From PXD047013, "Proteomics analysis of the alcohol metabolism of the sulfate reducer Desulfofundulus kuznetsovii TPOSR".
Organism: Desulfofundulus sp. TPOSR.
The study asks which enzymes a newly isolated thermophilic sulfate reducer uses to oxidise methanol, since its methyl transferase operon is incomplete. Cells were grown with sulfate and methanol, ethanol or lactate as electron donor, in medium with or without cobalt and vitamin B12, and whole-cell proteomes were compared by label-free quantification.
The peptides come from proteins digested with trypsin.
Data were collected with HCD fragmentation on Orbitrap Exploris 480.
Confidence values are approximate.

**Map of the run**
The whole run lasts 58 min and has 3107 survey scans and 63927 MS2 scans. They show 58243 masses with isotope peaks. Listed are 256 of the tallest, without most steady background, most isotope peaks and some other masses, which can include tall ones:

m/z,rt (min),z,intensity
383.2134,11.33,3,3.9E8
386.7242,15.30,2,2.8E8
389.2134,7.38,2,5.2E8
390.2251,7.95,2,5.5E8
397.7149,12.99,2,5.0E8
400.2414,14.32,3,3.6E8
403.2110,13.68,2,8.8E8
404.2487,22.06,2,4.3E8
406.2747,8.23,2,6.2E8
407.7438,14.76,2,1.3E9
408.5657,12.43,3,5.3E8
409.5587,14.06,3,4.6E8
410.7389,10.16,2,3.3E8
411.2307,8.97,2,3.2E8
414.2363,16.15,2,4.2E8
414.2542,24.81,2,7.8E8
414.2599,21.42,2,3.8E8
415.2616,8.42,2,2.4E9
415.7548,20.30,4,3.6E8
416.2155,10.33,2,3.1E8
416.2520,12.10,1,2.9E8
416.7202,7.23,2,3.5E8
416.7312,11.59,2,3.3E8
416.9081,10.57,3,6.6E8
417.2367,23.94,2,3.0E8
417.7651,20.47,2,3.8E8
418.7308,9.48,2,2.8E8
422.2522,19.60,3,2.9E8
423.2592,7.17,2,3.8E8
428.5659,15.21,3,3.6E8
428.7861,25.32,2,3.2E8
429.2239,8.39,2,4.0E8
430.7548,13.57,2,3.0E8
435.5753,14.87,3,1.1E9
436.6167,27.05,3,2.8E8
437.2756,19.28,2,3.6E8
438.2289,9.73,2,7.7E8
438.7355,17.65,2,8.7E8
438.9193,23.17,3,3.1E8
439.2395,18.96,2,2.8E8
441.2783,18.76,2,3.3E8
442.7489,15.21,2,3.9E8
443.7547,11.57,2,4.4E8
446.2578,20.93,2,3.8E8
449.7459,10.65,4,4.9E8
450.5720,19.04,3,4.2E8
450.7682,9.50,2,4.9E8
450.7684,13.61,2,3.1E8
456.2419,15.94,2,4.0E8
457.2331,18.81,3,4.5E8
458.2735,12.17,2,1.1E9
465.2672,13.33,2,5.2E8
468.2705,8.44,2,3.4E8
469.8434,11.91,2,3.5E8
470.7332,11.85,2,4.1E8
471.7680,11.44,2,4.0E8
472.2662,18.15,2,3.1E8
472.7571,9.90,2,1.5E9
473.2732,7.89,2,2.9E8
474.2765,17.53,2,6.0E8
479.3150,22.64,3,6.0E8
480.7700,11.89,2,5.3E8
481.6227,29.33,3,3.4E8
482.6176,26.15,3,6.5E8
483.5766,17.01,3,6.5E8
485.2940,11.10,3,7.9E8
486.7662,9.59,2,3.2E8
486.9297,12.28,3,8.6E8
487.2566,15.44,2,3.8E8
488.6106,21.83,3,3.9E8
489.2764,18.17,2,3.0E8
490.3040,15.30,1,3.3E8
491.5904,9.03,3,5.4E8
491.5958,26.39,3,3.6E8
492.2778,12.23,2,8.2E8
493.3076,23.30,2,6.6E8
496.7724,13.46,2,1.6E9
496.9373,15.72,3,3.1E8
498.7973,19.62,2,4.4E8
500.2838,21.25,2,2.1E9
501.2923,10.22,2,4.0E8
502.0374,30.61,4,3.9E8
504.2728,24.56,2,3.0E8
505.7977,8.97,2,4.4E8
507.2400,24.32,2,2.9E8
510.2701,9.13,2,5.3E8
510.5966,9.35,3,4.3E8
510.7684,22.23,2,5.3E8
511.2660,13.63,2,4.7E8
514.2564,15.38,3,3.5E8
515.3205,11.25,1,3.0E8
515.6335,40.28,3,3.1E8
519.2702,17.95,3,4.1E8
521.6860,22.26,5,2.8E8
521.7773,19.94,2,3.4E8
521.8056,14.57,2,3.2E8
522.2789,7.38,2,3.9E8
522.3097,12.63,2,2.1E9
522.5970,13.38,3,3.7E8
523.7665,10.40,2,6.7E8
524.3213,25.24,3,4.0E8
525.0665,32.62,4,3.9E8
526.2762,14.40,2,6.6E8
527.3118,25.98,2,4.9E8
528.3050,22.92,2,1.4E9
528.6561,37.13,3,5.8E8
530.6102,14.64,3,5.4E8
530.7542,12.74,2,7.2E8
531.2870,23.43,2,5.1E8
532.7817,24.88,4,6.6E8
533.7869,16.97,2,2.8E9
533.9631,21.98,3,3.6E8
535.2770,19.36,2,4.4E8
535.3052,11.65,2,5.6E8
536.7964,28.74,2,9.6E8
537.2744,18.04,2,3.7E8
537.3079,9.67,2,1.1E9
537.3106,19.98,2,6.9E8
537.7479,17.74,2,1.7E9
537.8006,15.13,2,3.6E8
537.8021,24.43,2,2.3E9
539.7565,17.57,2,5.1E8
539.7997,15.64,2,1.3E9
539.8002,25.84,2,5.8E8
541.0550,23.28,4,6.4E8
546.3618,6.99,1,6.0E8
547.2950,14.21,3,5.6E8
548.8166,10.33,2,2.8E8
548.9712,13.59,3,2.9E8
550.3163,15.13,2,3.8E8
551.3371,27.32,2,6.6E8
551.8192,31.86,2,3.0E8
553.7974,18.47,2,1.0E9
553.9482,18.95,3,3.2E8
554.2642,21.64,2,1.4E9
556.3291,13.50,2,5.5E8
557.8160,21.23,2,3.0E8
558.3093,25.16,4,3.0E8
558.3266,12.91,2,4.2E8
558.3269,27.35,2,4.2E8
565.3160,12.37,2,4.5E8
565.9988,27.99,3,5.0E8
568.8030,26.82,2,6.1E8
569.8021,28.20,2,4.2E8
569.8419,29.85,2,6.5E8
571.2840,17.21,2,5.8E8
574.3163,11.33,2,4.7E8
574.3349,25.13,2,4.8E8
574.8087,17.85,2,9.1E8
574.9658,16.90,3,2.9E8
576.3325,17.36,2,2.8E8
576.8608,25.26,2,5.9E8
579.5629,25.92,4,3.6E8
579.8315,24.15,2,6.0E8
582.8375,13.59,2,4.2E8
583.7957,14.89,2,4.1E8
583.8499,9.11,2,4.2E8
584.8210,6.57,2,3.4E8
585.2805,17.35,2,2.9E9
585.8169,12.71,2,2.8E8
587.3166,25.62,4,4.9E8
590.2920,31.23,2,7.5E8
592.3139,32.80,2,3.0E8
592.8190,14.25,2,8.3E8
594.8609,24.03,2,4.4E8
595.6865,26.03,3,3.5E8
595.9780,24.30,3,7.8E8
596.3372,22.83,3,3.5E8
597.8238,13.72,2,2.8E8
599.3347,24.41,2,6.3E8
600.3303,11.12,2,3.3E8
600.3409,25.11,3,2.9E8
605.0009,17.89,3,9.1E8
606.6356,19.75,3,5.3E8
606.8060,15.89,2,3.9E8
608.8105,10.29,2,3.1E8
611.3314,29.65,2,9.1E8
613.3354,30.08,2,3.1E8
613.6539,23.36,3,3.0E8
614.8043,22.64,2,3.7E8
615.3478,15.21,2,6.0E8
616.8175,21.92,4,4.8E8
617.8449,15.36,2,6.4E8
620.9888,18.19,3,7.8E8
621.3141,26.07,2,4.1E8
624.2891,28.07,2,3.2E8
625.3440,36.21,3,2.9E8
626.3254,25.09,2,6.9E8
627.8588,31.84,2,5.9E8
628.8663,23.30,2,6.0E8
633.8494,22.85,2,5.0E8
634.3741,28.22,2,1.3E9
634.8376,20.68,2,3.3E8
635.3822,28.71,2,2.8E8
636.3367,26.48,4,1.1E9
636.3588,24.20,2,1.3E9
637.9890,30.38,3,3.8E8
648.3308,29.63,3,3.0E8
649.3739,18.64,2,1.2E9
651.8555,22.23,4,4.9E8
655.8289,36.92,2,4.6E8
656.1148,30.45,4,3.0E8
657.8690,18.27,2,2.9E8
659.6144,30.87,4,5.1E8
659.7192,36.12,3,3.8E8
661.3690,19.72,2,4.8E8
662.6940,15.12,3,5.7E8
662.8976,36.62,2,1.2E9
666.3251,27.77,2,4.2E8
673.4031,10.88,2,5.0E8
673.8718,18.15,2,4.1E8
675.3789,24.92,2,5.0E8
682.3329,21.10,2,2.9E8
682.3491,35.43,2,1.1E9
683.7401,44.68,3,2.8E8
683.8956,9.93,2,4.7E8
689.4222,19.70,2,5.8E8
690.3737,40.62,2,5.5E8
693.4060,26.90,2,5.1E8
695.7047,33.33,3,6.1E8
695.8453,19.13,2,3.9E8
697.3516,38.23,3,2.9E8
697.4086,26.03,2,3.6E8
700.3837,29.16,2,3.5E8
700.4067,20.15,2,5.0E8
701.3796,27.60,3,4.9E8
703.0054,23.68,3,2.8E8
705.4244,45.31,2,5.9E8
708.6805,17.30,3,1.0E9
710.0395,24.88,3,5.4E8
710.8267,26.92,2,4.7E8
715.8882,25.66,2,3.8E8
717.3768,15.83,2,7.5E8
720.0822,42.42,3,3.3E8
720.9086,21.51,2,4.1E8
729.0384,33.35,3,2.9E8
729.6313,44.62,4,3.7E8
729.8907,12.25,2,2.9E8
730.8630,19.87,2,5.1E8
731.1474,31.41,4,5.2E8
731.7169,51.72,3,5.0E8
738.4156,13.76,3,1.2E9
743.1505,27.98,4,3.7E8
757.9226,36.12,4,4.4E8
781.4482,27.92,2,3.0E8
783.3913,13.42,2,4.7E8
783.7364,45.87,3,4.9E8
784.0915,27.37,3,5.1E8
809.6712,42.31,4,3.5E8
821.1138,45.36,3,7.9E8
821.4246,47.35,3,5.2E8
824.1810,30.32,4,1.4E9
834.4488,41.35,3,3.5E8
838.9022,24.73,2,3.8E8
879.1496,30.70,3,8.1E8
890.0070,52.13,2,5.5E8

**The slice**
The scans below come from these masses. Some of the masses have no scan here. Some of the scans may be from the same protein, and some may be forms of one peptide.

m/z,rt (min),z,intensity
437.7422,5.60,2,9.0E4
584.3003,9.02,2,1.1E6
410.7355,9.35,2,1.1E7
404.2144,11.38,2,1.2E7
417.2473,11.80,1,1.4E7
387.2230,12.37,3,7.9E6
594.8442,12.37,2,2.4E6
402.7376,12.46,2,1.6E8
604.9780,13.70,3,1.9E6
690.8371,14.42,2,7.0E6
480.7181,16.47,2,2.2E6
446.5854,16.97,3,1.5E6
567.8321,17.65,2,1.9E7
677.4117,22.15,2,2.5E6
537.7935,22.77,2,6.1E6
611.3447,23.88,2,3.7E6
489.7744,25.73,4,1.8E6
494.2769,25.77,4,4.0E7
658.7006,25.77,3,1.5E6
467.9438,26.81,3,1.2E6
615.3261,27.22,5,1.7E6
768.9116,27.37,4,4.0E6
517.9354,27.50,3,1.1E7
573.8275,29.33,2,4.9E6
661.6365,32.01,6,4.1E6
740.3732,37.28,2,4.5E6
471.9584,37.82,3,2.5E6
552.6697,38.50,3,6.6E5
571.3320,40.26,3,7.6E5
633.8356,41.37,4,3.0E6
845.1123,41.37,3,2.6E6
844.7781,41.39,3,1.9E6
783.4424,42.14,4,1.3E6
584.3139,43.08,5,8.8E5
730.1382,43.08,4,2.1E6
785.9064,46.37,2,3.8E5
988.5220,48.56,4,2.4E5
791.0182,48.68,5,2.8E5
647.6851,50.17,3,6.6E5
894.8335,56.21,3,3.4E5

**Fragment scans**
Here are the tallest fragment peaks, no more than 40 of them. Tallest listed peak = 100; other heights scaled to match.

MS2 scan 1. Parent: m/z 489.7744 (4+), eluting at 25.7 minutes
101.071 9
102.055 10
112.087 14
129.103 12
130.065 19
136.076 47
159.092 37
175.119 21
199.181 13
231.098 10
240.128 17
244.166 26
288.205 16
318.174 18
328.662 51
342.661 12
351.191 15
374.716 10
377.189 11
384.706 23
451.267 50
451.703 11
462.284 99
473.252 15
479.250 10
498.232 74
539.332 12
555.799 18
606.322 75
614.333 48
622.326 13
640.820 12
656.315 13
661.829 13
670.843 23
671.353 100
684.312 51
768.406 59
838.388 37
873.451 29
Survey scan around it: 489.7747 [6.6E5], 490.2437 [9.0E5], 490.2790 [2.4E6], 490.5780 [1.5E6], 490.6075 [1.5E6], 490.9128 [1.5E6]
Peak annotations: 101.071 -> imm. Q; 112.087 -> imm. R-NH3; 129.103 -> y1-H2O; 240.128 -> b4++; 244.166 -> y2; 318.174 -> b6++; 351.191 -> b3; 374.716 -> b7++; 479.250 -> b4; 671.353 -> b13-NH3++
Call: RGHQVGILDADIT(-h2o)GPSIPK
Probability correct: 0.10
Next best: RGHQVGILDAD(-h2o)ITGPSIPK (prob. 0.10); RGHQVGILD(-h2o)ADITGPSIPK (prob. 0.10); RGHQVGILDADITGPS(-h2o)IPK (prob. 0.10)

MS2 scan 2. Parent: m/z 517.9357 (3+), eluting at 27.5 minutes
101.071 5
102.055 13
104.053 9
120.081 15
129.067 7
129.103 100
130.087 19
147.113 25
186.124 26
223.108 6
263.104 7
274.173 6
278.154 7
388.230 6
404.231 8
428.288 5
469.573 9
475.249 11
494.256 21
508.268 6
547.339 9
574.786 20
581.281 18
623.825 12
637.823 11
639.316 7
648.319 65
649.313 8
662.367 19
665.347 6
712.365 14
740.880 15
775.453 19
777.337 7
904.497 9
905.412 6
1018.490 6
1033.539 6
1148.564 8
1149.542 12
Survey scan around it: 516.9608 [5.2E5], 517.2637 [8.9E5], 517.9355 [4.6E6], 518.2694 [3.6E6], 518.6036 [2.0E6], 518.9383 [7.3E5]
Peak annotations: 101.071 -> a2; 102.055 -> imm. E; 104.053 -> imm. M; 120.081 -> b3-H2O++; 129.067 -> b2; 129.103 -> y1-H2O; 130.087 -> y1-NH3; 147.113 -> y1; 186.124 -> GK internal; 263.104 -> FD internal; 274.173 -> y4++; 278.154 -> y2; 388.230 -> y6++; 404.231 -> b4; 475.249 -> y11+++; 494.256 -> y12+++; 508.268 -> y8-H2O++; 547.339 -> y4; 574.786 -> y9++; 581.281 -> b10++; 637.823 -> b11++; 639.316 -> y10-H2O++; 648.319 -> y10++; 662.367 -> y5; 712.365 -> y11++; 740.880 -> y12++; 775.453 -> y6; 777.337 -> b7; 904.497 -> y7; 1033.539 -> y8; 1148.564 -> y9
Call: AGKFDEELDRLMK
Probability correct: 0.99
Next best: none in contention

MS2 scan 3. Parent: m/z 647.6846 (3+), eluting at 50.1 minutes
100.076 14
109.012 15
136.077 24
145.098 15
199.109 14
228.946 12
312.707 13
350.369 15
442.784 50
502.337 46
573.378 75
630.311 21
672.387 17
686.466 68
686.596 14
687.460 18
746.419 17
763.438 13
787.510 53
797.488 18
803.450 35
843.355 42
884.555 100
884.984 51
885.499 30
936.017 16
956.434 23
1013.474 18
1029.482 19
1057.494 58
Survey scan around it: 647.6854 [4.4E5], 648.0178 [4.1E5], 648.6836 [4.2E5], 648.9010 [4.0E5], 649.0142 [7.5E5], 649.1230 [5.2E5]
Peak annotations: 136.077 -> imm. Y; 145.098 -> a2; 199.109 -> TP internal; 442.784 -> y8++; 502.337 -> y4; 573.378 -> y5; 686.466 -> y6; 746.419 -> y13++; 787.510 -> y7; 803.450 -> y14++; 843.355 -> b7; 884.555 -> y8; 884.984 -> y15++; 956.434 -> b8; 1057.494 -> b9
Call: ATYNLEELTPTLATLLR and a sodium ion in place of a proton (+21.982 Da), position not fixed by the fragments
Probability correct: 0.90
Next best: none in contention

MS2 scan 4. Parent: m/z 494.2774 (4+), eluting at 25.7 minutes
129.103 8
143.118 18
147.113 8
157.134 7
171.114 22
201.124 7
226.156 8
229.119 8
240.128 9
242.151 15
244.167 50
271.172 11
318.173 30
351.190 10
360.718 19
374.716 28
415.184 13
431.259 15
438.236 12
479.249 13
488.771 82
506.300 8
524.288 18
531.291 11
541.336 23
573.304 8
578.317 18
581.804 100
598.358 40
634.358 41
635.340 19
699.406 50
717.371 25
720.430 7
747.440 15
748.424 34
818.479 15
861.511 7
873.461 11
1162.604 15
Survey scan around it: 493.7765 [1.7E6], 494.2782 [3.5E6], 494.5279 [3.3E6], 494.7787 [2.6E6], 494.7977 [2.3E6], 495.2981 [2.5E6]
Peak annotations: 129.103 -> y1-H2O; 147.113 -> y1; 201.124 -> SI internal; 226.156 -> y2-H2O; 229.119 -> LD internal; 240.128 -> b4++; 244.167 -> y2; 271.172 -> y5++; 318.173 -> b6++; 351.190 -> b3; 374.716 -> b7++; 415.184 -> LDAD internal; 431.259 -> b8++; 479.249 -> b4; 488.771 -> b9++; 524.288 -> b10++; 541.336 -> y5; 578.317 -> b5; 581.804 -> b11++; 598.358 -> y6; 635.340 -> b6; 699.406 -> y7; 720.430 -> a7; 748.424 -> b7; 861.511 -> b8; 1162.604 -> b11
Call: RGHQVGILDADITGPSIPK
Probability correct: 0.99
Next best: none in contention
Another precursor seems to contribute: GLAIGAPYVK [z=2] - 171.114 -> b2; 242.151 -> b3; 506.300 -> y4; 634.358 -> y6; 747.440 -> y7; 818.479 -> y8

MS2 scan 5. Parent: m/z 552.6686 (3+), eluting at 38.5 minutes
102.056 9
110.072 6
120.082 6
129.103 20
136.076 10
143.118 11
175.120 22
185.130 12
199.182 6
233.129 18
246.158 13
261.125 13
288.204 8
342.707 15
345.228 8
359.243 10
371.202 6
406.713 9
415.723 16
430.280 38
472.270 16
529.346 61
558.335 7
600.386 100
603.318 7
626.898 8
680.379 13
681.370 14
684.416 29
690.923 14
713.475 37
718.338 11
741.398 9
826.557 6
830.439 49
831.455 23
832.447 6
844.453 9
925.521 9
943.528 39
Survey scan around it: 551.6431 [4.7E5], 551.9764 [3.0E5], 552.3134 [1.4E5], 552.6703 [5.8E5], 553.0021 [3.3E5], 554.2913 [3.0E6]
Peak annotations: 175.120 -> y1; 185.130 -> AL internal; 246.158 -> y2; 359.243 -> y3; 371.202 -> b9-H2O++; 415.723 -> b10++; 430.280 -> y4; 472.270 -> b11++; 529.346 -> y5; 600.386 -> y6; 713.475 -> y7; 741.398 -> b9-H2O; 826.557 -> y8; 830.439 -> b10; 925.521 -> b11-H2O; 943.528 -> b11
Call: GGVGKSSVSALLAVALAR
Probability correct: 0.90
Next best: none in contention

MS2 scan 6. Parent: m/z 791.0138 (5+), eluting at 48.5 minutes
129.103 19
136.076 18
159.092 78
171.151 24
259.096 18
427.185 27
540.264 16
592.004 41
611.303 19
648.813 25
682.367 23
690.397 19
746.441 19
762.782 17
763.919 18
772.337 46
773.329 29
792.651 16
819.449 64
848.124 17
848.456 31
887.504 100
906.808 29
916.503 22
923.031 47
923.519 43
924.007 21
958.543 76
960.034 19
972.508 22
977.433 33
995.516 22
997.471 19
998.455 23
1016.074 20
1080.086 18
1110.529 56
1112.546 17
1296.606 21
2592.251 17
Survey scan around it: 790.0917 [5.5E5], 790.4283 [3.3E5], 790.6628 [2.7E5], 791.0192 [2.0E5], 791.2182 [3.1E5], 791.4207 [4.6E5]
Peak annotations: 136.076 -> imm. Y; 159.092 -> imm. W; 259.096 -> EE internal; 427.185 -> PAEE internal; 592.004 -> y17+++; 611.303 -> PAEEIA internal; 648.813 -> b12++; 682.367 -> y6; 746.441 -> y14++; 772.337 -> b7; 848.124 -> y25+++; 848.456 -> y25+++ M+1; 887.504 -> y17++; 923.031 -> y18++; 958.543 -> y19++; 995.516 -> y9; 1110.529 -> b11; 1296.606 -> b12
Call: DYDAGHIPGAIWISPAEEIAAPANLAALKEALEAHVAR
Probability correct: 0.90
Next best: none in contention

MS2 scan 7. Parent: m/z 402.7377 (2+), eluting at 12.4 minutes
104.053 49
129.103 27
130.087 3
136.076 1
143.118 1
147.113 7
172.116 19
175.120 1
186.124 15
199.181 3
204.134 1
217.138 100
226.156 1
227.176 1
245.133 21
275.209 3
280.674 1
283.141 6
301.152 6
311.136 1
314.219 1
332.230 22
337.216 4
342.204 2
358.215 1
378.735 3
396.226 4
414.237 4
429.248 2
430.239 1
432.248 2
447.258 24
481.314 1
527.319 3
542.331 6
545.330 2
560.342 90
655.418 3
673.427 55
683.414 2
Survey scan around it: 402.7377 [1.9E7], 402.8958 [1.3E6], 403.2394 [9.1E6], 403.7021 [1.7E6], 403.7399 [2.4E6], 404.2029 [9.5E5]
Peak annotations: 104.053 -> imm. M; 129.103 -> y1-H2O; 130.087 -> y1-NH3; 147.113 -> y1; 186.124 -> GK internal; 199.181 -> LL-CO internal; 217.138 -> a2; 227.176 -> LL internal; 245.133 -> b2; 275.209 -> y2; 280.674 -> y5++; 301.152 -> DGK internal; 314.219 -> y3-H2O; 332.230 -> y3; 337.216 -> y6++; 342.204 -> LLD internal; 358.215 -> b3; 414.237 -> LDGK internal; 429.248 -> y4-H2O; 447.258 -> y4; 542.331 -> y5-H2O; 560.342 -> y5; 655.418 -> y6-H2O; 673.427 -> y6
Call: MLLDGKK
Probability correct: 0.99
Next best: none in contention

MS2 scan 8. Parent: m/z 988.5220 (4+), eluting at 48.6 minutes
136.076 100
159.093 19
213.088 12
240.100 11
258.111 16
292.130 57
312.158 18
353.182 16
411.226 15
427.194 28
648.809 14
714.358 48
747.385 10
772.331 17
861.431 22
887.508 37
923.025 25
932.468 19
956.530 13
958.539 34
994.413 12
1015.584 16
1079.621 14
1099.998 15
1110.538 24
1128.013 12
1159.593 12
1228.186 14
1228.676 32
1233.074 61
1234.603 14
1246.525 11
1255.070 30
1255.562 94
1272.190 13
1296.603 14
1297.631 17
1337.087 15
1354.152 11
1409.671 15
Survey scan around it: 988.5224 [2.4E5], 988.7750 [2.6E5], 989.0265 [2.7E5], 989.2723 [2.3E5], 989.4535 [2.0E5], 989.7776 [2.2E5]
Same neutral mass as scan 6, at another charge and at about the same time. Shared peaks include that scan's b7, b11, b12, b12++, y17++, y18++ and y19++.
Peak annotations: 136.076 -> imm. Y; 159.093 -> imm. W; 648.809 -> b12++; 772.331 -> b7; 887.508 -> y17++; 923.025 -> y18++; 958.539 -> y19++; 1079.621 -> y21++; 1110.538 -> b11; 1228.186 -> y24++; 1296.603 -> b12; 1409.671 -> b13
Call: DYDAGHIPGAIWISPAEEIAAPANLAALKEALEAHVAR
Probability correct: 0.60
Next best: none in contention

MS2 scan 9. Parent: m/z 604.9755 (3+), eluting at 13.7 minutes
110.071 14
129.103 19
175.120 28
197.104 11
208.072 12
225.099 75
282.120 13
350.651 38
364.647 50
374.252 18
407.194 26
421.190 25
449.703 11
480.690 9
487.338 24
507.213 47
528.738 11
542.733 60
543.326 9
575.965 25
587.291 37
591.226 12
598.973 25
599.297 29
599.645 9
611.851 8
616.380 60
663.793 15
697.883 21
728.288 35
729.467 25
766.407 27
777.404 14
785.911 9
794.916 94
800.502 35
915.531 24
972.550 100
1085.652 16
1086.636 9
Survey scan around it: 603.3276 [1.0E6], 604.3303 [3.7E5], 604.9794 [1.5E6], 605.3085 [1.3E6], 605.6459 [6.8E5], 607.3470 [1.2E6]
Peak annotations: 110.071 -> imm. H; 175.120 -> y1; 197.104 -> a2; 225.099 -> b2; 282.120 -> b3; 364.647 -> b7++; 374.252 -> y3; 421.190 -> b8++; 449.703 -> b9++; 487.338 -> y4; 507.213 -> b10++; 542.733 -> b11++; 543.326 -> y10++; 575.965 -> y16+++; 591.226 -> b6; 598.973 -> precursor-H2O+++; 599.297 -> precursor-NH3+++; 611.851 -> y11++; 616.380 -> y5; 663.793 -> b13++; 728.288 -> b7; 729.467 -> y6; 766.407 -> y14++; 785.911 -> y15-H2O++; 794.916 -> y15++; 800.502 -> y7; 915.531 -> y8; 972.550 -> y9
Call: SHGHGDHLGDAIEIAKR
Probability correct: 0.99
Next best: none in contention

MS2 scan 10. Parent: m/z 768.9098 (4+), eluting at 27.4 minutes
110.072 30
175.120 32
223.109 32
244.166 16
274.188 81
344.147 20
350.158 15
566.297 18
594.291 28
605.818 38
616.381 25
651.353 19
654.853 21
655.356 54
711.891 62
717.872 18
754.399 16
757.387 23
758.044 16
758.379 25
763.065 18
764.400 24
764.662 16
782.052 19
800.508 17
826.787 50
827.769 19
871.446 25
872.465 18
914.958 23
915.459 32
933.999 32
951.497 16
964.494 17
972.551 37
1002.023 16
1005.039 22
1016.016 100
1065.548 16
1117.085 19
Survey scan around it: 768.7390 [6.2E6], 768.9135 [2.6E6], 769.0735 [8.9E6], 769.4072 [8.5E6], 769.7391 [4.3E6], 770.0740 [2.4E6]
Peak annotations: 110.072 -> imm. H; 175.120 -> y1; 344.147 -> b3; 566.297 -> a5; 594.291 -> b5; 616.381 -> y5; 754.399 -> b14-H2O++; 758.379 -> b21+++; 764.400 -> precursor-H2O++++; 782.052 -> b22+++; 800.508 -> y7; 871.446 -> y16++; 914.958 -> y17++; 915.459 -> y17++ M+1; 964.494 -> y18++; 972.551 -> y9
Call: VEDLHPDLILVSHGH(ox)GDHLGDAIEIAKR
Probability correct: 0.10
Next best: VEDLHPDLILVSH(ox)GHGDHLGDAIEIAKR (prob. 0.10); VEDLHPDLILVSHGHGDH(ox)LGDAIEIAKR (prob. 0.10)

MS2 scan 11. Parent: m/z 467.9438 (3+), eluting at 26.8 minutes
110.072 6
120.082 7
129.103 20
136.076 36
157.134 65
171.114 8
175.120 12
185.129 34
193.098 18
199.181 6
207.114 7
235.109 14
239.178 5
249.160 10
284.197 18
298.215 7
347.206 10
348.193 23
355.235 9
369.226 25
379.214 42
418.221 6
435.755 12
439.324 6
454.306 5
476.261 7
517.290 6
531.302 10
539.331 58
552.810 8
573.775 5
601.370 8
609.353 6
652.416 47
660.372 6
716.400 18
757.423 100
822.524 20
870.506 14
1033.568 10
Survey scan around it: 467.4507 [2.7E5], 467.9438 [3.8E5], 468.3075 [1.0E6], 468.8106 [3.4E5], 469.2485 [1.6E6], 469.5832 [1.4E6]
Peak annotations: 136.076 -> imm. Y; 157.134 -> a2; 175.120 -> y1; 185.129 -> b2; 207.114 -> AY-CO internal; 235.109 -> AY internal; 298.215 -> b3; 348.193 -> LAY internal; 379.214 -> y6++; 435.755 -> y7++; 517.290 -> y8++; 552.810 -> y9++; 609.353 -> y10++; 660.372 -> y5; 757.423 -> y6; 870.506 -> y7; 1033.568 -> y8
Call: AILAYLPEEKVR
Probability correct: 0.99
Next best: none in contention

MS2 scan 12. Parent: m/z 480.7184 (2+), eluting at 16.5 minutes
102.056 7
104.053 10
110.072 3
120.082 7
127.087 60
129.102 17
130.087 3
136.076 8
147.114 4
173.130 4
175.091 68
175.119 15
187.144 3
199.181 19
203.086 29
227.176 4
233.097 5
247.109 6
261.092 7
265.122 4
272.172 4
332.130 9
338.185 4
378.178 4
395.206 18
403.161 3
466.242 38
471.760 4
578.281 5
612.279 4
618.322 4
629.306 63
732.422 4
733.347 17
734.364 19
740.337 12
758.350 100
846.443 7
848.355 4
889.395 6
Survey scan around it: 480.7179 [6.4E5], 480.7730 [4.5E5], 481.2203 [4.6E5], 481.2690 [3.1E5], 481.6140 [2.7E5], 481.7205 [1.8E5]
Peak annotations: 102.056 -> imm. E; 104.053 -> imm. M; 136.076 -> imm. Y; 175.091 -> a2; 175.119 -> y1; 203.086 -> b2; 233.097 -> ME-CO internal; 261.092 -> ME internal; 332.130 -> b3; 338.185 -> y2; 378.178 -> y3-NH3; 395.206 -> y3; 466.242 -> y4; 612.279 -> y5-NH3; 629.306 -> y5; 740.337 -> y6-H2O; 758.350 -> y6; 889.395 -> y7
Call: AMEYAGYR
Probability correct: 0.99
Next best: none in contention

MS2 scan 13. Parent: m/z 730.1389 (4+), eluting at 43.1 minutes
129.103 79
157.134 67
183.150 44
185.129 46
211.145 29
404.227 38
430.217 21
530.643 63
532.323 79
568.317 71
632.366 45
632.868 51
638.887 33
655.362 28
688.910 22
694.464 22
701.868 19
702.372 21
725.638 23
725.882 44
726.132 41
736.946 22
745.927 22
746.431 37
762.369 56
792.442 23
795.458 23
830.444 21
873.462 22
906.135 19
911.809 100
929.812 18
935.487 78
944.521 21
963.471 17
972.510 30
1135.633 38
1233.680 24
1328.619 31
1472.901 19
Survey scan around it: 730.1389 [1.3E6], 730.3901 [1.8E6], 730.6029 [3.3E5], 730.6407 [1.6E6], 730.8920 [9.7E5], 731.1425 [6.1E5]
Peak annotations: 157.134 -> a2; 185.129 -> b2; 404.227 -> y4; 530.643 -> y15+++; 532.323 -> y5; 568.317 -> y11++; 632.366 -> y12++; 632.868 -> y12++ M+1; 688.910 -> y13++; 701.868 -> y25++++; 725.638 -> precursor-H2O++++; 725.882 -> precursor-NH3++++; 726.132 -> precursor-NH3++++ M+1; 745.927 -> y14++; 746.431 -> y14++ M+1; 762.369 -> b13-H2O++; 795.458 -> y15++; 830.444 -> y22+++; 873.462 -> y23+++; 911.809 -> y24+++; 935.487 -> y25+++; 1135.633 -> y11; 1328.619 -> b11
Call: LADEDWDRVLDVNLKGAFNTIKAASR
Probability correct: 0.90
Next best: none in contention

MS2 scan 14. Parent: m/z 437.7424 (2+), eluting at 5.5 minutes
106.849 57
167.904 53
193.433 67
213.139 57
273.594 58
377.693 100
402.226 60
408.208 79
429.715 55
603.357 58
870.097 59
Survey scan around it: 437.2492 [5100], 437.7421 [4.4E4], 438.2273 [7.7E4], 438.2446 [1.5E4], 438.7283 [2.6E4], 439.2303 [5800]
Peak annotations: 402.226 -> y7++; 603.357 -> y5
Call: AEAVSNKR
Probability correct: 0.40
Next best: none in contention

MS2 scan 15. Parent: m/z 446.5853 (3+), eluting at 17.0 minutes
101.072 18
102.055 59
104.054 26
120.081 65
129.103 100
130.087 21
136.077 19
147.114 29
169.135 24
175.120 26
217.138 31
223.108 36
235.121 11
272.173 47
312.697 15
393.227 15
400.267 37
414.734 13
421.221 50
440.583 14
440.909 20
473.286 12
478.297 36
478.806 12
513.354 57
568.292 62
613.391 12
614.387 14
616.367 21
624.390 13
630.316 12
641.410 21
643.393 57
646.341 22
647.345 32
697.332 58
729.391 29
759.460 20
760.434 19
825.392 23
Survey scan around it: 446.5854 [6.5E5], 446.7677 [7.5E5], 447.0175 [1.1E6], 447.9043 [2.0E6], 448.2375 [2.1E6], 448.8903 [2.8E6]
Peak annotations: 101.072 -> imm. Q; 102.055 -> imm. E; 120.081 -> imm. F; 136.077 -> imm. Y; 175.120 -> y1; 272.173 -> y2; 312.697 -> y5-NH3++; 393.227 -> a3; 400.267 -> y3; 421.221 -> b3; 440.583 -> precursor-H2O+++; 440.909 -> precursor-NH3+++; 513.354 -> y4; 568.292 -> b4; 624.390 -> y5-NH3; 641.410 -> y5; 697.332 -> b5; 825.392 -> b6
Call: RTYFEQLKPR
Probability correct: 0.99
Next best: none in contention

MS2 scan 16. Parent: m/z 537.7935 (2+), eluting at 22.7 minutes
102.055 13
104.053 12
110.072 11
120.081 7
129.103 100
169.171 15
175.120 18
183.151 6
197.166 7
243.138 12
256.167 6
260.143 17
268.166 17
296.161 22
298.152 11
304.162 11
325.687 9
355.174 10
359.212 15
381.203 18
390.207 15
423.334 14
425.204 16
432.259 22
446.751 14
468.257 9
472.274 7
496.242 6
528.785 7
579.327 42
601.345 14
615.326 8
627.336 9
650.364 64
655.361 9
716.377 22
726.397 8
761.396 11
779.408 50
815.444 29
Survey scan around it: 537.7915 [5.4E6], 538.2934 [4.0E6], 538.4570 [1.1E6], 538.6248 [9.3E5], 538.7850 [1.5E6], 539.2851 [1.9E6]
Peak annotations: 104.053 -> imm. M; 110.072 -> imm. H; 120.081 -> imm. F; 260.143 -> b2; 298.152 -> y3; 355.174 -> y4; 359.212 -> b3; 468.257 -> y5; 472.274 -> y9++; 528.785 -> precursor-H2O++; 615.326 -> y6; 716.377 -> y7; 815.444 -> y8
Call: MKVTFLGHAA
Probability correct: 0.99
Next best: none in contention

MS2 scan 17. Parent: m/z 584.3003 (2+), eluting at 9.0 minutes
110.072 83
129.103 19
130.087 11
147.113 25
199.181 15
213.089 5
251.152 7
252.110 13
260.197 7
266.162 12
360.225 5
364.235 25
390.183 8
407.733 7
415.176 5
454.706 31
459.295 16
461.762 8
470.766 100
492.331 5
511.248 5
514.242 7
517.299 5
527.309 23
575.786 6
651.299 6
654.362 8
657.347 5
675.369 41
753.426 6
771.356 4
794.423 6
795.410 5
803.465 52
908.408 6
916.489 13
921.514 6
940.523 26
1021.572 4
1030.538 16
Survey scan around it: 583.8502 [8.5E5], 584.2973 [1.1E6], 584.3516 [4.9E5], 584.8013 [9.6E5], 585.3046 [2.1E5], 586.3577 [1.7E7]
Peak annotations: 110.072 -> imm. H; 129.103 -> y1-H2O; 130.087 -> y1-NH3; 147.113 -> y1; 252.110 -> b2; 260.197 -> y2; 390.183 -> b6++; 415.176 -> b3; 454.706 -> b7++; 511.248 -> b8++; 514.242 -> b4; 517.299 -> y4; 575.786 -> precursor-NH3++; 651.299 -> b5; 654.362 -> y5; 753.426 -> y6; 908.408 -> b7; 916.489 -> y7; 1030.538 -> y8
Call: HNYVHQEIK
Probability correct: 0.99
Next best: none in contention
Another precursor seems to contribute: ILHKTDVGGVK [z=2] - 360.225 -> y4; 364.235 -> b3; 459.295 -> y5; 492.331 -> b4; 675.369 -> y7; 803.465 -> y8; 921.514 -> b9; 940.523 -> y9

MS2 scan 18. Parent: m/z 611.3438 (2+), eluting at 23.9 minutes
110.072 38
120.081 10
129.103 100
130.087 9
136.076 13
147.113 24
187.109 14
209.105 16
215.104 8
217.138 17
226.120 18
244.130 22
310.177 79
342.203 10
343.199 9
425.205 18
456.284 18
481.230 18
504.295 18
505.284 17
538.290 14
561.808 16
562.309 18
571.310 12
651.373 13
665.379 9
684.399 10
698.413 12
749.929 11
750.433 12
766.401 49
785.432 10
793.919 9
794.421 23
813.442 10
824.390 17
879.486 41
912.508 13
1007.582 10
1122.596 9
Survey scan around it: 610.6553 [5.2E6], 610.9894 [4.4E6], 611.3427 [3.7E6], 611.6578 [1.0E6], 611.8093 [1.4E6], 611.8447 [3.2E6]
Peak annotations: 129.103 -> y1-H2O; 130.087 -> y1-NH3; 136.076 -> imm. Y; 147.113 -> y1; 187.109 -> a2; 215.104 -> b2; 244.130 -> DK internal; 310.177 -> y2; 342.203 -> IDI internal; 343.199 -> b3; 425.205 -> y3; 456.284 -> b4; 504.295 -> y8++; 538.290 -> y4; 561.808 -> y9++; 562.309 -> y9++ M+1; 571.310 -> b5; 651.373 -> y5; 684.399 -> b6; 766.401 -> y6; 879.486 -> y7; 912.508 -> b8; 1007.582 -> y8
Call: VDKIDIIDYK
Probability correct: 0.99
Next best: none in contention

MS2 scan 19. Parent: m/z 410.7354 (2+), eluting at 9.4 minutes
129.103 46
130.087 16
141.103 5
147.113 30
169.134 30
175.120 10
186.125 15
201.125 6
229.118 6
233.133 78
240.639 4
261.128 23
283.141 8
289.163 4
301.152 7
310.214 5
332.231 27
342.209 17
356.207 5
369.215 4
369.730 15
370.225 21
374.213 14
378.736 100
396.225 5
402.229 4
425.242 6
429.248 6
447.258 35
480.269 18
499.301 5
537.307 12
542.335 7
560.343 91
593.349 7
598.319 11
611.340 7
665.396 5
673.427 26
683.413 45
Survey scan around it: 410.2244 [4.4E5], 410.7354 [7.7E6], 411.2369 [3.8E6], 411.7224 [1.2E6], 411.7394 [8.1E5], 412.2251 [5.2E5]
Compared with scan 7, the neutral mass is about 16.00 Da heavier. Recurring here: scan 7's y1, y3, y4, y5 and y6. Moved by the same mass: scan 7's b2 to 261.128, b3 to 374.213.
Peak annotations: 129.103 -> y1-H2O; 130.087 -> y1-NH3; 147.113 -> y1; 186.125 -> GK internal; 201.125 -> LD-CO internal; 229.118 -> LD internal; 233.133 -> a2; 261.128 -> b2; 301.152 -> DGK internal; 310.214 -> b3-CH4SO; 332.231 -> y3; 374.213 -> b3; 378.736 -> precursor-CH4SO++; 425.242 -> b4-CH4SO; 429.248 -> y4-H2O; 447.258 -> y4; 542.335 -> y5-H2O; 560.343 -> y5; 673.427 -> y6
Call: M(ox)LLDGKK
Probability correct: 0.99
Next best: none in contention

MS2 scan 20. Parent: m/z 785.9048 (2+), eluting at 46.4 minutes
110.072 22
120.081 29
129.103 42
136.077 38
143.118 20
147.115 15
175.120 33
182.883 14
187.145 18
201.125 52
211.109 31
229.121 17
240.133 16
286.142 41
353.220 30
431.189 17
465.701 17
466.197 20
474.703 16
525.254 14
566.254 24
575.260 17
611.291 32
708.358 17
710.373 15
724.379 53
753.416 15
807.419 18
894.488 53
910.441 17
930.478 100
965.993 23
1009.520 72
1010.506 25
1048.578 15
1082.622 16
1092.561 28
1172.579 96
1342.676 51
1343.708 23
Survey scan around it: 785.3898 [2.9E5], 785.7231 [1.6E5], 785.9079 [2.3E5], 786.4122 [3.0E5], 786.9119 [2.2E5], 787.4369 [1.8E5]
Peak annotations: 136.077 -> imm. Y; 175.120 -> y1; 201.125 -> a2; 211.109 -> b2-H2O; 229.121 -> b2; 286.142 -> b3; 611.291 -> y4; 724.379 -> y5; 894.488 -> y7; 1009.520 -> y8; 1172.579 -> y9; 1342.676 -> y11
Call: EVGLYDGILSWYR
Probability correct: 0.99
Next best: none in contention

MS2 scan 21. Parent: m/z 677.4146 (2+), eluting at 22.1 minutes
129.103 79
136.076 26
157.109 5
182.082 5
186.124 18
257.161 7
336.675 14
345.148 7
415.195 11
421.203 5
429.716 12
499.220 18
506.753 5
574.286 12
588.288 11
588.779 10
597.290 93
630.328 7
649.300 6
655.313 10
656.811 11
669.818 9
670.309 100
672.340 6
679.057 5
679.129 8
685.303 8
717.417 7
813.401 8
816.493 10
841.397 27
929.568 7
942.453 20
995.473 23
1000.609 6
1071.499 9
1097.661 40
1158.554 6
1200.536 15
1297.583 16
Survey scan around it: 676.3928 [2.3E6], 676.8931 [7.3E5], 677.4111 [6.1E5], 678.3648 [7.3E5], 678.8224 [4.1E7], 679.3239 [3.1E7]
Peak annotations: nothing assigned
Call: unassigned

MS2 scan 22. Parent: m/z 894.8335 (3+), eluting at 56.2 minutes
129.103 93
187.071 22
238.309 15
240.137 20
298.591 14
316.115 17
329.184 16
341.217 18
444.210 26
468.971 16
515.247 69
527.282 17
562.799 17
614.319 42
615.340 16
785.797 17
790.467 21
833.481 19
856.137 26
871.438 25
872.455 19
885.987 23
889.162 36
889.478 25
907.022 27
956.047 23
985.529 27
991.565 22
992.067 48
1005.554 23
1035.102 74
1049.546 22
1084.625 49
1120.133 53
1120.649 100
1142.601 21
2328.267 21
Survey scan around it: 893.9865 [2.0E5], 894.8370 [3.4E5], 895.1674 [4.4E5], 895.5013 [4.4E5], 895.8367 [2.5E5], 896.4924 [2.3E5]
Peak annotations: nothing assigned
Call: no confident match

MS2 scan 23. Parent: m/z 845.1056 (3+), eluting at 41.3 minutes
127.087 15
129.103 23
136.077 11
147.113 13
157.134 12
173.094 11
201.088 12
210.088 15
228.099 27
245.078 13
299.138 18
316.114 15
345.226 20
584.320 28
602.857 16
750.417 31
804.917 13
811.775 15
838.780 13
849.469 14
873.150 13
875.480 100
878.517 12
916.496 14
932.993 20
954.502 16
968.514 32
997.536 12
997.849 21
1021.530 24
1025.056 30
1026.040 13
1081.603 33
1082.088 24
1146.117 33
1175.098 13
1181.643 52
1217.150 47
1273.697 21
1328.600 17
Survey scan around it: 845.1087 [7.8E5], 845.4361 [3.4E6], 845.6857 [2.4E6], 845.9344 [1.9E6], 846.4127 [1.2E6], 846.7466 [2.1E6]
Peak annotations: 129.103 -> y1-H2O; 147.113 -> y1; 157.134 -> a2; 750.417 -> y7; 878.517 -> y8; 1175.098 -> y20++; 1328.600 -> b11
Call: LADEDWDRVLDVN(deam)LKGAFNTIK
Probability correct: 0.40
Next best: none in contention

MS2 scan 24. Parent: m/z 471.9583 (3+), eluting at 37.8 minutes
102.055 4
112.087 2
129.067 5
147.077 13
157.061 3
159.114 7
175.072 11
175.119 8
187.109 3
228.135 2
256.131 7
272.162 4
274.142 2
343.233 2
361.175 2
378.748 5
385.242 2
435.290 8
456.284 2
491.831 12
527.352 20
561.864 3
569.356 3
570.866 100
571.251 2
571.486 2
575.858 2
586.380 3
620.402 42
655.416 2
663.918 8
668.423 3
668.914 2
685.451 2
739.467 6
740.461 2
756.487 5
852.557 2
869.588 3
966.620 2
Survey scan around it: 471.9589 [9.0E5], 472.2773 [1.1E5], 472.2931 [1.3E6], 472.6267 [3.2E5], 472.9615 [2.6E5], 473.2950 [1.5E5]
Peak annotations: 112.087 -> imm. R-NH3; 147.077 -> a2; 157.061 -> b2-H2O; 159.114 -> SV-CO internal; 175.072 -> b2; 175.119 -> y1; 187.109 -> SV internal; 256.131 -> b3-H2O; 272.162 -> SAL internal; 274.142 -> b3; 343.233 -> y6++; 361.175 -> b4; 378.748 -> y7++; 435.290 -> y8++; 491.831 -> y9++; 527.352 -> y10++; 561.864 -> y11-H2O++; 569.356 -> y5-NH3; 570.866 -> y11++; 586.380 -> y5; 620.402 -> y12++; 663.918 -> y13++; 668.423 -> y6-NH3; 685.451 -> y6; 739.467 -> y7-NH3; 756.487 -> y7
Call: SSVSALLAVALARR
Probability correct: 0.99
Next best: none in contention

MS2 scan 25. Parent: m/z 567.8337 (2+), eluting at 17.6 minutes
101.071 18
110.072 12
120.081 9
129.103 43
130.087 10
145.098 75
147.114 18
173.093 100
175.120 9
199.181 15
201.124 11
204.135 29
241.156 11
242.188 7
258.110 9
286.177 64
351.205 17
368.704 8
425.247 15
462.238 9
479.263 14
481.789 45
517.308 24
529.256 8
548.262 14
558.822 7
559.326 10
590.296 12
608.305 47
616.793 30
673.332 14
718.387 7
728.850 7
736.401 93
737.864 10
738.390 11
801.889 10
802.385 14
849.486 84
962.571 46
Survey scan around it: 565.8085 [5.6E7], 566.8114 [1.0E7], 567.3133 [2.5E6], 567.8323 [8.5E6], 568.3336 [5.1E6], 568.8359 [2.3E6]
Peak annotations: 101.071 -> imm. Q; 120.081 -> imm. F; 129.103 -> y1-H2O; 130.087 -> y1-NH3; 145.098 -> a2; 147.114 -> y1; 173.093 -> b2; 204.135 -> y2; 242.188 -> LK internal; 258.110 -> EQ internal; 286.177 -> b3; 351.205 -> y3; 368.704 -> y6++; 425.247 -> y7++; 462.238 -> y4-NH3; 479.263 -> y4; 481.789 -> y8++; 517.308 -> y9++; 558.822 -> precursor-H2O++; 590.296 -> y5-H2O; 608.305 -> y5; 718.387 -> y6-H2O; 736.401 -> y6; 849.486 -> y7; 962.571 -> y8
Call: TALLKEQFGK
Probability correct: 0.99
Next best: none in contention

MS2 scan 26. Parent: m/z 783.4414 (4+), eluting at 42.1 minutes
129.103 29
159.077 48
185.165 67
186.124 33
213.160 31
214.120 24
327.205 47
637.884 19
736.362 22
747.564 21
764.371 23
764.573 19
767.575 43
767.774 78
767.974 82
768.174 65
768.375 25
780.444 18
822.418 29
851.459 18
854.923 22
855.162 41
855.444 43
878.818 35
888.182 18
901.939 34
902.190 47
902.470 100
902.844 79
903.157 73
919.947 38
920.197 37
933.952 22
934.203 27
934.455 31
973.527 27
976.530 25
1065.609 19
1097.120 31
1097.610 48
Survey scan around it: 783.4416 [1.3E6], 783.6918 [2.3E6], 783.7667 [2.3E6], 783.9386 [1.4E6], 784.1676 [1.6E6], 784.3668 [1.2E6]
Peak annotations: 185.165 -> a2; 213.160 -> b2; 327.205 -> b3; 851.459 -> y15++; 878.818 -> y24+++; 973.527 -> y27+++; 976.530 -> y17++
Call: LVNVAAEQLGALHILVNNAGITRDNLVM(ox)R
Probability correct: 0.60
Next best: none in contention

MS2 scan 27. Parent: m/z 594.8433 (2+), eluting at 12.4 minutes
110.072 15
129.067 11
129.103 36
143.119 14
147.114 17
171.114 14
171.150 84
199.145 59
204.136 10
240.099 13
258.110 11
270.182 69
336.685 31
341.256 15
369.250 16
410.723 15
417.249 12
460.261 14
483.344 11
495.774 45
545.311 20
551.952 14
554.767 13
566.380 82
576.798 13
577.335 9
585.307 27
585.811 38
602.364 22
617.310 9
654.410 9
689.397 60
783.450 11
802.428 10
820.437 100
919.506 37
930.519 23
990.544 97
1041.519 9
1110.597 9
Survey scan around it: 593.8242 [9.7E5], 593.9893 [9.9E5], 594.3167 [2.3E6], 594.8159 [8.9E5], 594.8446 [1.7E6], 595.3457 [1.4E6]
Peak annotations: 129.103 -> y1-H2O; 143.119 -> VA-CO internal; 147.114 -> y1; 171.114 -> VA internal; 171.150 -> a2; 199.145 -> b2; 204.136 -> y2; 270.182 -> b3; 341.256 -> a4; 369.250 -> b4; 410.723 -> y9++; 417.249 -> y5; 460.261 -> y10++; 495.774 -> y11++; 545.311 -> y12++; 602.364 -> y7; 689.397 -> y8; 802.428 -> y9-H2O; 820.437 -> y9; 919.506 -> y10; 990.544 -> y11
Call: VVAVMSGKGGVGK
Probability correct: 0.99
Next best: none in contention

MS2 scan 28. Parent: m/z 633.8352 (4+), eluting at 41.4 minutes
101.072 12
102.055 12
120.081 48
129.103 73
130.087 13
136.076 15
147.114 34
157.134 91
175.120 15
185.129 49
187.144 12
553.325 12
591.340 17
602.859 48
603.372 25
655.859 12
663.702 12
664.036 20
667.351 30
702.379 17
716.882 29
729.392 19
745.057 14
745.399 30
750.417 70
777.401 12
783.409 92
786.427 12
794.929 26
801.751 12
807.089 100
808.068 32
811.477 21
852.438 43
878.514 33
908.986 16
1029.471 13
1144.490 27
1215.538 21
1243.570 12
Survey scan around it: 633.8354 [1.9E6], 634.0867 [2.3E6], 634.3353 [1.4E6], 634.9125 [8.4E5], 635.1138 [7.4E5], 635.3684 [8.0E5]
Relative to scan 13, this peptide measures about 385.21 Da lighter. The peaks in common include scan 13's b2. Shifted by that mass, divided by the ion's charge: that scan's y5 to 147.114 (y1 here), y11 to 750.417 (y7 here), y14++ to 553.325 (y10++ here), y15++ to 602.859 (y11++ here), y23+++ to 745.057 (y19+++ here).
Peak annotations: 102.055 -> imm. E; 120.081 -> imm. F; 129.103 -> y1-H2O; 130.087 -> y1-NH3; 147.114 -> y1; 157.134 -> a2; 185.129 -> b2; 553.325 -> y10++; 602.859 -> y11++; 663.702 -> y17+++; 664.036 -> y17+++ M+1; 745.057 -> y19+++; 750.417 -> y7; 783.409 -> y20+++; 807.089 -> y21+++; 878.514 -> y8
Call: LADEDWDRVLDVNLKGAFNTIK
Probability correct: 0.90
Next best: none in contention

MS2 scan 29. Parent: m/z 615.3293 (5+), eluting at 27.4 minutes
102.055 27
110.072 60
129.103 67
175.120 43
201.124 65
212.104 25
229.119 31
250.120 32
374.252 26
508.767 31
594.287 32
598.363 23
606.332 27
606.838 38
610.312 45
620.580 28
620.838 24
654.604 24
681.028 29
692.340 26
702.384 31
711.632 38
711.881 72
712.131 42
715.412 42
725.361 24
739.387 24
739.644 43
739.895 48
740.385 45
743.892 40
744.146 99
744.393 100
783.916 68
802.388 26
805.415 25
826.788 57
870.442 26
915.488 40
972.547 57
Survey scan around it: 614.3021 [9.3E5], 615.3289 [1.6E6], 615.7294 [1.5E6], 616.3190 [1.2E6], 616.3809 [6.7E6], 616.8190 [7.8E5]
Peak annotations: 102.055 -> imm. E; 110.072 -> imm. H; 175.120 -> y1; 201.124 -> a2; 229.119 -> b2; 374.252 -> y3; 594.287 -> b5; 598.363 -> y5-H2O; 610.312 -> y17+++; 681.028 -> y19+++; 972.547 -> y9
Call: VEDLHPDLILVSHGH(ox)GDHLGDAIEIAKR
Probability correct: 0.10
Next best: VEDLHPDLILVSH(ox)GHGDHLGDAIEIAKR (prob. 0.10); VEDLHPDLILVSHGHGDH(ox)LGDAIEIAKR (prob. 0.10)

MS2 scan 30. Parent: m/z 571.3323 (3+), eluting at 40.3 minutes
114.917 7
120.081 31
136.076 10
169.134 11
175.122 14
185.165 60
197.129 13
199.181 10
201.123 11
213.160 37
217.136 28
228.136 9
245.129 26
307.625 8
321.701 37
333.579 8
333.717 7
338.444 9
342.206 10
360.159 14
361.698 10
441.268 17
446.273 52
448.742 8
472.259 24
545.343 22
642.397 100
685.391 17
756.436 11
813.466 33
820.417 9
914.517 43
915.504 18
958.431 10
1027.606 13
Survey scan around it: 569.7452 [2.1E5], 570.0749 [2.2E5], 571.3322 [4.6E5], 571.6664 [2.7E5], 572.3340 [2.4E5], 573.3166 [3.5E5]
Peak annotations: 120.081 -> imm. F; 169.134 -> PV-CO internal; 175.122 -> y1; 185.165 -> a2; 197.129 -> PV internal; 201.123 -> TV internal; 213.160 -> b2; 217.136 -> PF-CO internal; 245.129 -> PF internal; 321.701 -> y6++; 342.206 -> LID internal; 360.159 -> DPF internal; 441.268 -> b4; 446.273 -> y4; 448.742 -> y9-H2O++; 545.343 -> y5; 642.397 -> y6; 685.391 -> b6; 756.436 -> y7; 813.466 -> y8; 914.517 -> y9; 1027.606 -> y10
Call: VLIDPFITGNPVATVR
Probability correct: 0.99
Next best: none in contention

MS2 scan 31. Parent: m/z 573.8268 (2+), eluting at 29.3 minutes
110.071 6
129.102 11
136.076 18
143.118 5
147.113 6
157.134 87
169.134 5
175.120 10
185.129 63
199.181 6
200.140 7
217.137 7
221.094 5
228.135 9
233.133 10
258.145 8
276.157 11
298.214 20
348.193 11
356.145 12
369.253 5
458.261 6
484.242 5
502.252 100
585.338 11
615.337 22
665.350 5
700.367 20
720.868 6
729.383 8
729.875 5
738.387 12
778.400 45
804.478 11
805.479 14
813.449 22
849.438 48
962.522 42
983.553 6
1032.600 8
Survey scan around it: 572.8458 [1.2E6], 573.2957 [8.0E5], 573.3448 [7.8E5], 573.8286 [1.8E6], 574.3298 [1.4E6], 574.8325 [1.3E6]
Compared with scan 11, the neutral mass is about 255.17 Da lighter. Shared peaks include that scan's b2 and b3. Shifted by that mass: scan 11's y6 to 502.252 (y4 here), y7 to 615.337 (y5 here), y8 to 778.400 (y6 here).
Peak annotations: 129.102 -> y1-H2O; 136.076 -> imm. Y; 147.113 -> y1; 157.134 -> a2; 185.129 -> b2; 258.145 -> y2-H2O; 276.157 -> y2; 298.214 -> b3; 348.193 -> LAY internal; 356.145 -> PEE internal; 369.253 -> b4; 484.242 -> y4-H2O; 502.252 -> y4; 615.337 -> y5; 778.400 -> y6; 849.438 -> y7; 962.522 -> y8
Call: AILAYLPEEK
Probability correct: 0.99
Next best: none in contention

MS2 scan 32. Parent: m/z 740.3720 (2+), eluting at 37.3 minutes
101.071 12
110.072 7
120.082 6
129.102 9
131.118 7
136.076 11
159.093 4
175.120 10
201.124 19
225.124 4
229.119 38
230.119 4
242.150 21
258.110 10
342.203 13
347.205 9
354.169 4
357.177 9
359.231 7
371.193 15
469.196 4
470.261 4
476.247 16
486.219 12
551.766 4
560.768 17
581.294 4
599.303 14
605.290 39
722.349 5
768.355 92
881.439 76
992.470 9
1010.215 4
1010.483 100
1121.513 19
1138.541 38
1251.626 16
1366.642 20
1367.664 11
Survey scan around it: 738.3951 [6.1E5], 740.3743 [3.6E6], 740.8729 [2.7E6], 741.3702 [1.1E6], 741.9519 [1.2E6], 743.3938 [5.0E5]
Peak annotations: 101.071 -> imm. Q; 136.076 -> imm. Y; 175.120 -> y1; 201.124 -> a2; 229.119 -> b2; 230.119 -> b2 M+1; 242.150 -> LQ internal; 258.110 -> QE internal; 342.203 -> b3; 347.205 -> y3; 357.177 -> DLQ internal; 371.193 -> LQE internal; 470.261 -> b4; 476.247 -> y4; 486.219 -> DLQE internal; 560.768 -> y9-H2O++; 581.294 -> b5-H2O; 599.303 -> b5; 605.290 -> y5; 768.355 -> y6; 881.439 -> y7; 992.470 -> y8-H2O; 1010.483 -> y8; 1121.513 -> y9-NH3; 1138.541 -> y9; 1251.626 -> y10; 1366.642 -> y11
Call: IDLQELYEETAR
Probability correct: 0.99
Next best: none in contention

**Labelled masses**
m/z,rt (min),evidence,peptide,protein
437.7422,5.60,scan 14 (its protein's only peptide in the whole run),AEAVSNKR (only a guess),"Peptidoglycan/xylan/chitin deacetylase, PgdA/CDA1 family (A0A1M6GZ69), if the peptide is right (rests on one peptide)"
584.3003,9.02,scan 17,HNYVHQEIK,Glycerol operon regulatory protein (A0A6N7IU44)
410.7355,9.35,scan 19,M(ox)LLDGKK,3-oxoacyl-[acyl-carrier-protein] reductase (A0A1M6EL22)
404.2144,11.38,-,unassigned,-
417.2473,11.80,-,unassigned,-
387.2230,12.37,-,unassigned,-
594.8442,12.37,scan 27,VVAVMSGKGGVGK,Iron-sulfur cluster carrier protein (A0A1M6I8I4)
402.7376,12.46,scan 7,MLLDGKK,3-oxoacyl-[acyl-carrier-protein] reductase (A0A1M6EL22)
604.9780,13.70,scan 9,SHGHGDHLGDAIEIAKR,UPF0173 metal-dependent hydrolase SAMN02745219_00930 (A0A1M6DIU6)
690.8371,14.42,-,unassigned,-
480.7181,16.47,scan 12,AMEYAGYR,2Fe-2S iron-sulfur cluster binding domain-containing protein (A0A1M6L940)
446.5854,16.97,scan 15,RTYFEQLKPR,Uncharacterized protein (A0A1M6DJU8)
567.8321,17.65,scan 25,TALLKEQFGK,murC
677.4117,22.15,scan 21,unassigned,-
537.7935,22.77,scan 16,MKVTFLGHAA,UPF0173 metal-dependent hydrolase SAMN02745219_00930 (A0A1M6DIU6)
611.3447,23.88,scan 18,VDKIDIIDYK,rpsR
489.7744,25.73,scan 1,RGHQVGILDADIT(-h2o)GPSIPK (only a guess),"Iron-sulfur cluster carrier protein (A0A1M6I8I4), if the peptide is right"
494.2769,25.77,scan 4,RGHQVGILDADITGPSIPK,Iron-sulfur cluster carrier protein (A0A1M6I8I4)
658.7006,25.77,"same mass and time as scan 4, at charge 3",RGHQVGILDADITGPSIPK,Iron-sulfur cluster carrier protein (A0A1M6I8I4)
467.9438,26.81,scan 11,AILAYLPEEKVR,Glycerol operon regulatory protein (A0A6N7IU44)
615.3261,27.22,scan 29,VEDLHPDLILVSHGH(ox)GDHLGDAIEIAKR (only a guess),"UPF0173 metal-dependent hydrolase SAMN02745219_00930 (A0A1M6DIU6), if the peptide is right"
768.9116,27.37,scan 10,VEDLHPDLILVSHGH(ox)GDHLGDAIEIAKR (only a guess),"UPF0173 metal-dependent hydrolase SAMN02745219_00930 (A0A1M6DIU6), if the peptide is right"
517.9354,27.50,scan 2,AGKFDEELDRLMK,2Fe-2S iron-sulfur cluster binding domain-containing protein (A0A1M6L940)
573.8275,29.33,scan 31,AILAYLPEEK,Glycerol operon regulatory protein (A0A6N7IU44)
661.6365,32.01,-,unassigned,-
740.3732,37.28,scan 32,IDLQELYEETAR,Histidinol-phosphatase (A0A1M6CBJ6)
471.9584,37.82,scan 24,SSVSALLAVALARR,Iron-sulfur cluster carrier protein (A0A1M6I8I4)
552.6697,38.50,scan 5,GGVGKSSVSALLAVALAR,Iron-sulfur cluster carrier protein (A0A1M6I8I4)
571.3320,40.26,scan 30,VLIDPFITGNPVATVR,UPF0173 metal-dependent hydrolase SAMN02745219_00930 (A0A1M6DIU6)
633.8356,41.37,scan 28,LADEDWDRVLDVNLKGAFNTIK,3-oxoacyl-[acyl-carrier-protein] reductase (A0A1M6EL22)
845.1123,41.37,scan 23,LADEDWDRVLDVN(deam)LKGAFNTIK (only a guess),"3-oxoacyl-[acyl-carrier-protein] reductase (A0A1M6EL22), if the peptide is right"
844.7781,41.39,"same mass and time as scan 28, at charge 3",LADEDWDRVLDVNLKGAFNTIK,3-oxoacyl-[acyl-carrier-protein] reductase (A0A1M6EL22)
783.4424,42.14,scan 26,LVNVAAEQLGALHILVNNAGITRDNLVM(ox)R (uncertain),"3-oxoacyl-[acyl-carrier-protein] reductase (A0A1M6EL22), if the peptide is right"
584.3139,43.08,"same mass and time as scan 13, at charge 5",LADEDWDRVLDVNLKGAFNTIKAASR,3-oxoacyl-[acyl-carrier-protein] reductase (A0A1M6EL22)
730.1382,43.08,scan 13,LADEDWDRVLDVNLKGAFNTIKAASR,3-oxoacyl-[acyl-carrier-protein] reductase (A0A1M6EL22)
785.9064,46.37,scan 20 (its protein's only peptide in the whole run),EVGLYDGILSWYR,Uncharacterized protein (A0A1M6B8E5) (rests on one peptide)
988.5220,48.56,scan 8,DYDAGHIPGAIWISPAEEIAAPANLAALKEALEAHVAR (uncertain),"Rhodanese-related sulfurtransferase (A0A1M6AJZ1), if the peptide is right"
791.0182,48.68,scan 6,DYDAGHIPGAIWISPAEEIAAPANLAALKEALEAHVAR,Rhodanese-related sulfurtransferase (A0A1M6AJZ1)
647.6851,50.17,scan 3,ATYNLEELTPTLATLLR with a sodium ion in place of a proton (+21.982 Da) (unlocalised),2Fe-2S iron-sulfur cluster binding domain-containing protein (A0A1M6L940)
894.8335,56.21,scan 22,unassigned,-

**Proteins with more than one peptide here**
- Scans 2, 3 and 12: 3 peptides of 2Fe-2S iron-sulfur cluster binding domain-containing protein (SAMN02745219_03088, A0A1M6L940, Desulfofundulus thermosubterraneus). These scans cover residues 28-35, 89-105 and 198-210 of its 227 residues.
- Scans 4, 5, 24 and 27: 4 peptides of Iron-sulfur cluster carrier protein (SAMN02745219_02247, A0A1M6I8I4, Desulfofundulus thermosubterraneus). These scans cover residues 41-85 of its 293 residues. Scan 1 may belong here too.
- Scans 7, 13, 19 and 28: 3 peptides of 3-oxoacyl-[acyl-carrier-protein] reductase (SAMN02745219_01234, A0A1M6EL22, Desulfofundulus thermosubterraneus). These scans cover residues 1-7 and 102-127 of its 247 residues. Scans 23 and 26 may belong here too.
- Scans 9, 16 and 30: 3 peptides of UPF0173 metal-dependent hydrolase SAMN02745219_00930 (SAMN02745219_00930, A0A1M6DIU6, Desulfofundulus thermosubterraneus). These scans cover residues 1-10, 19-34 and 46-62 of its 227 residues. Scans 10 and 29 may belong here too.
- Scans 11, 17 and 31: 3 peptides of Glycerol operon regulatory protein (GFC01_10155, A0A6N7IU44, Desulfofundulus thermobenzoicus). These scans cover residues 61-69 and 153-164 of its 271 residues.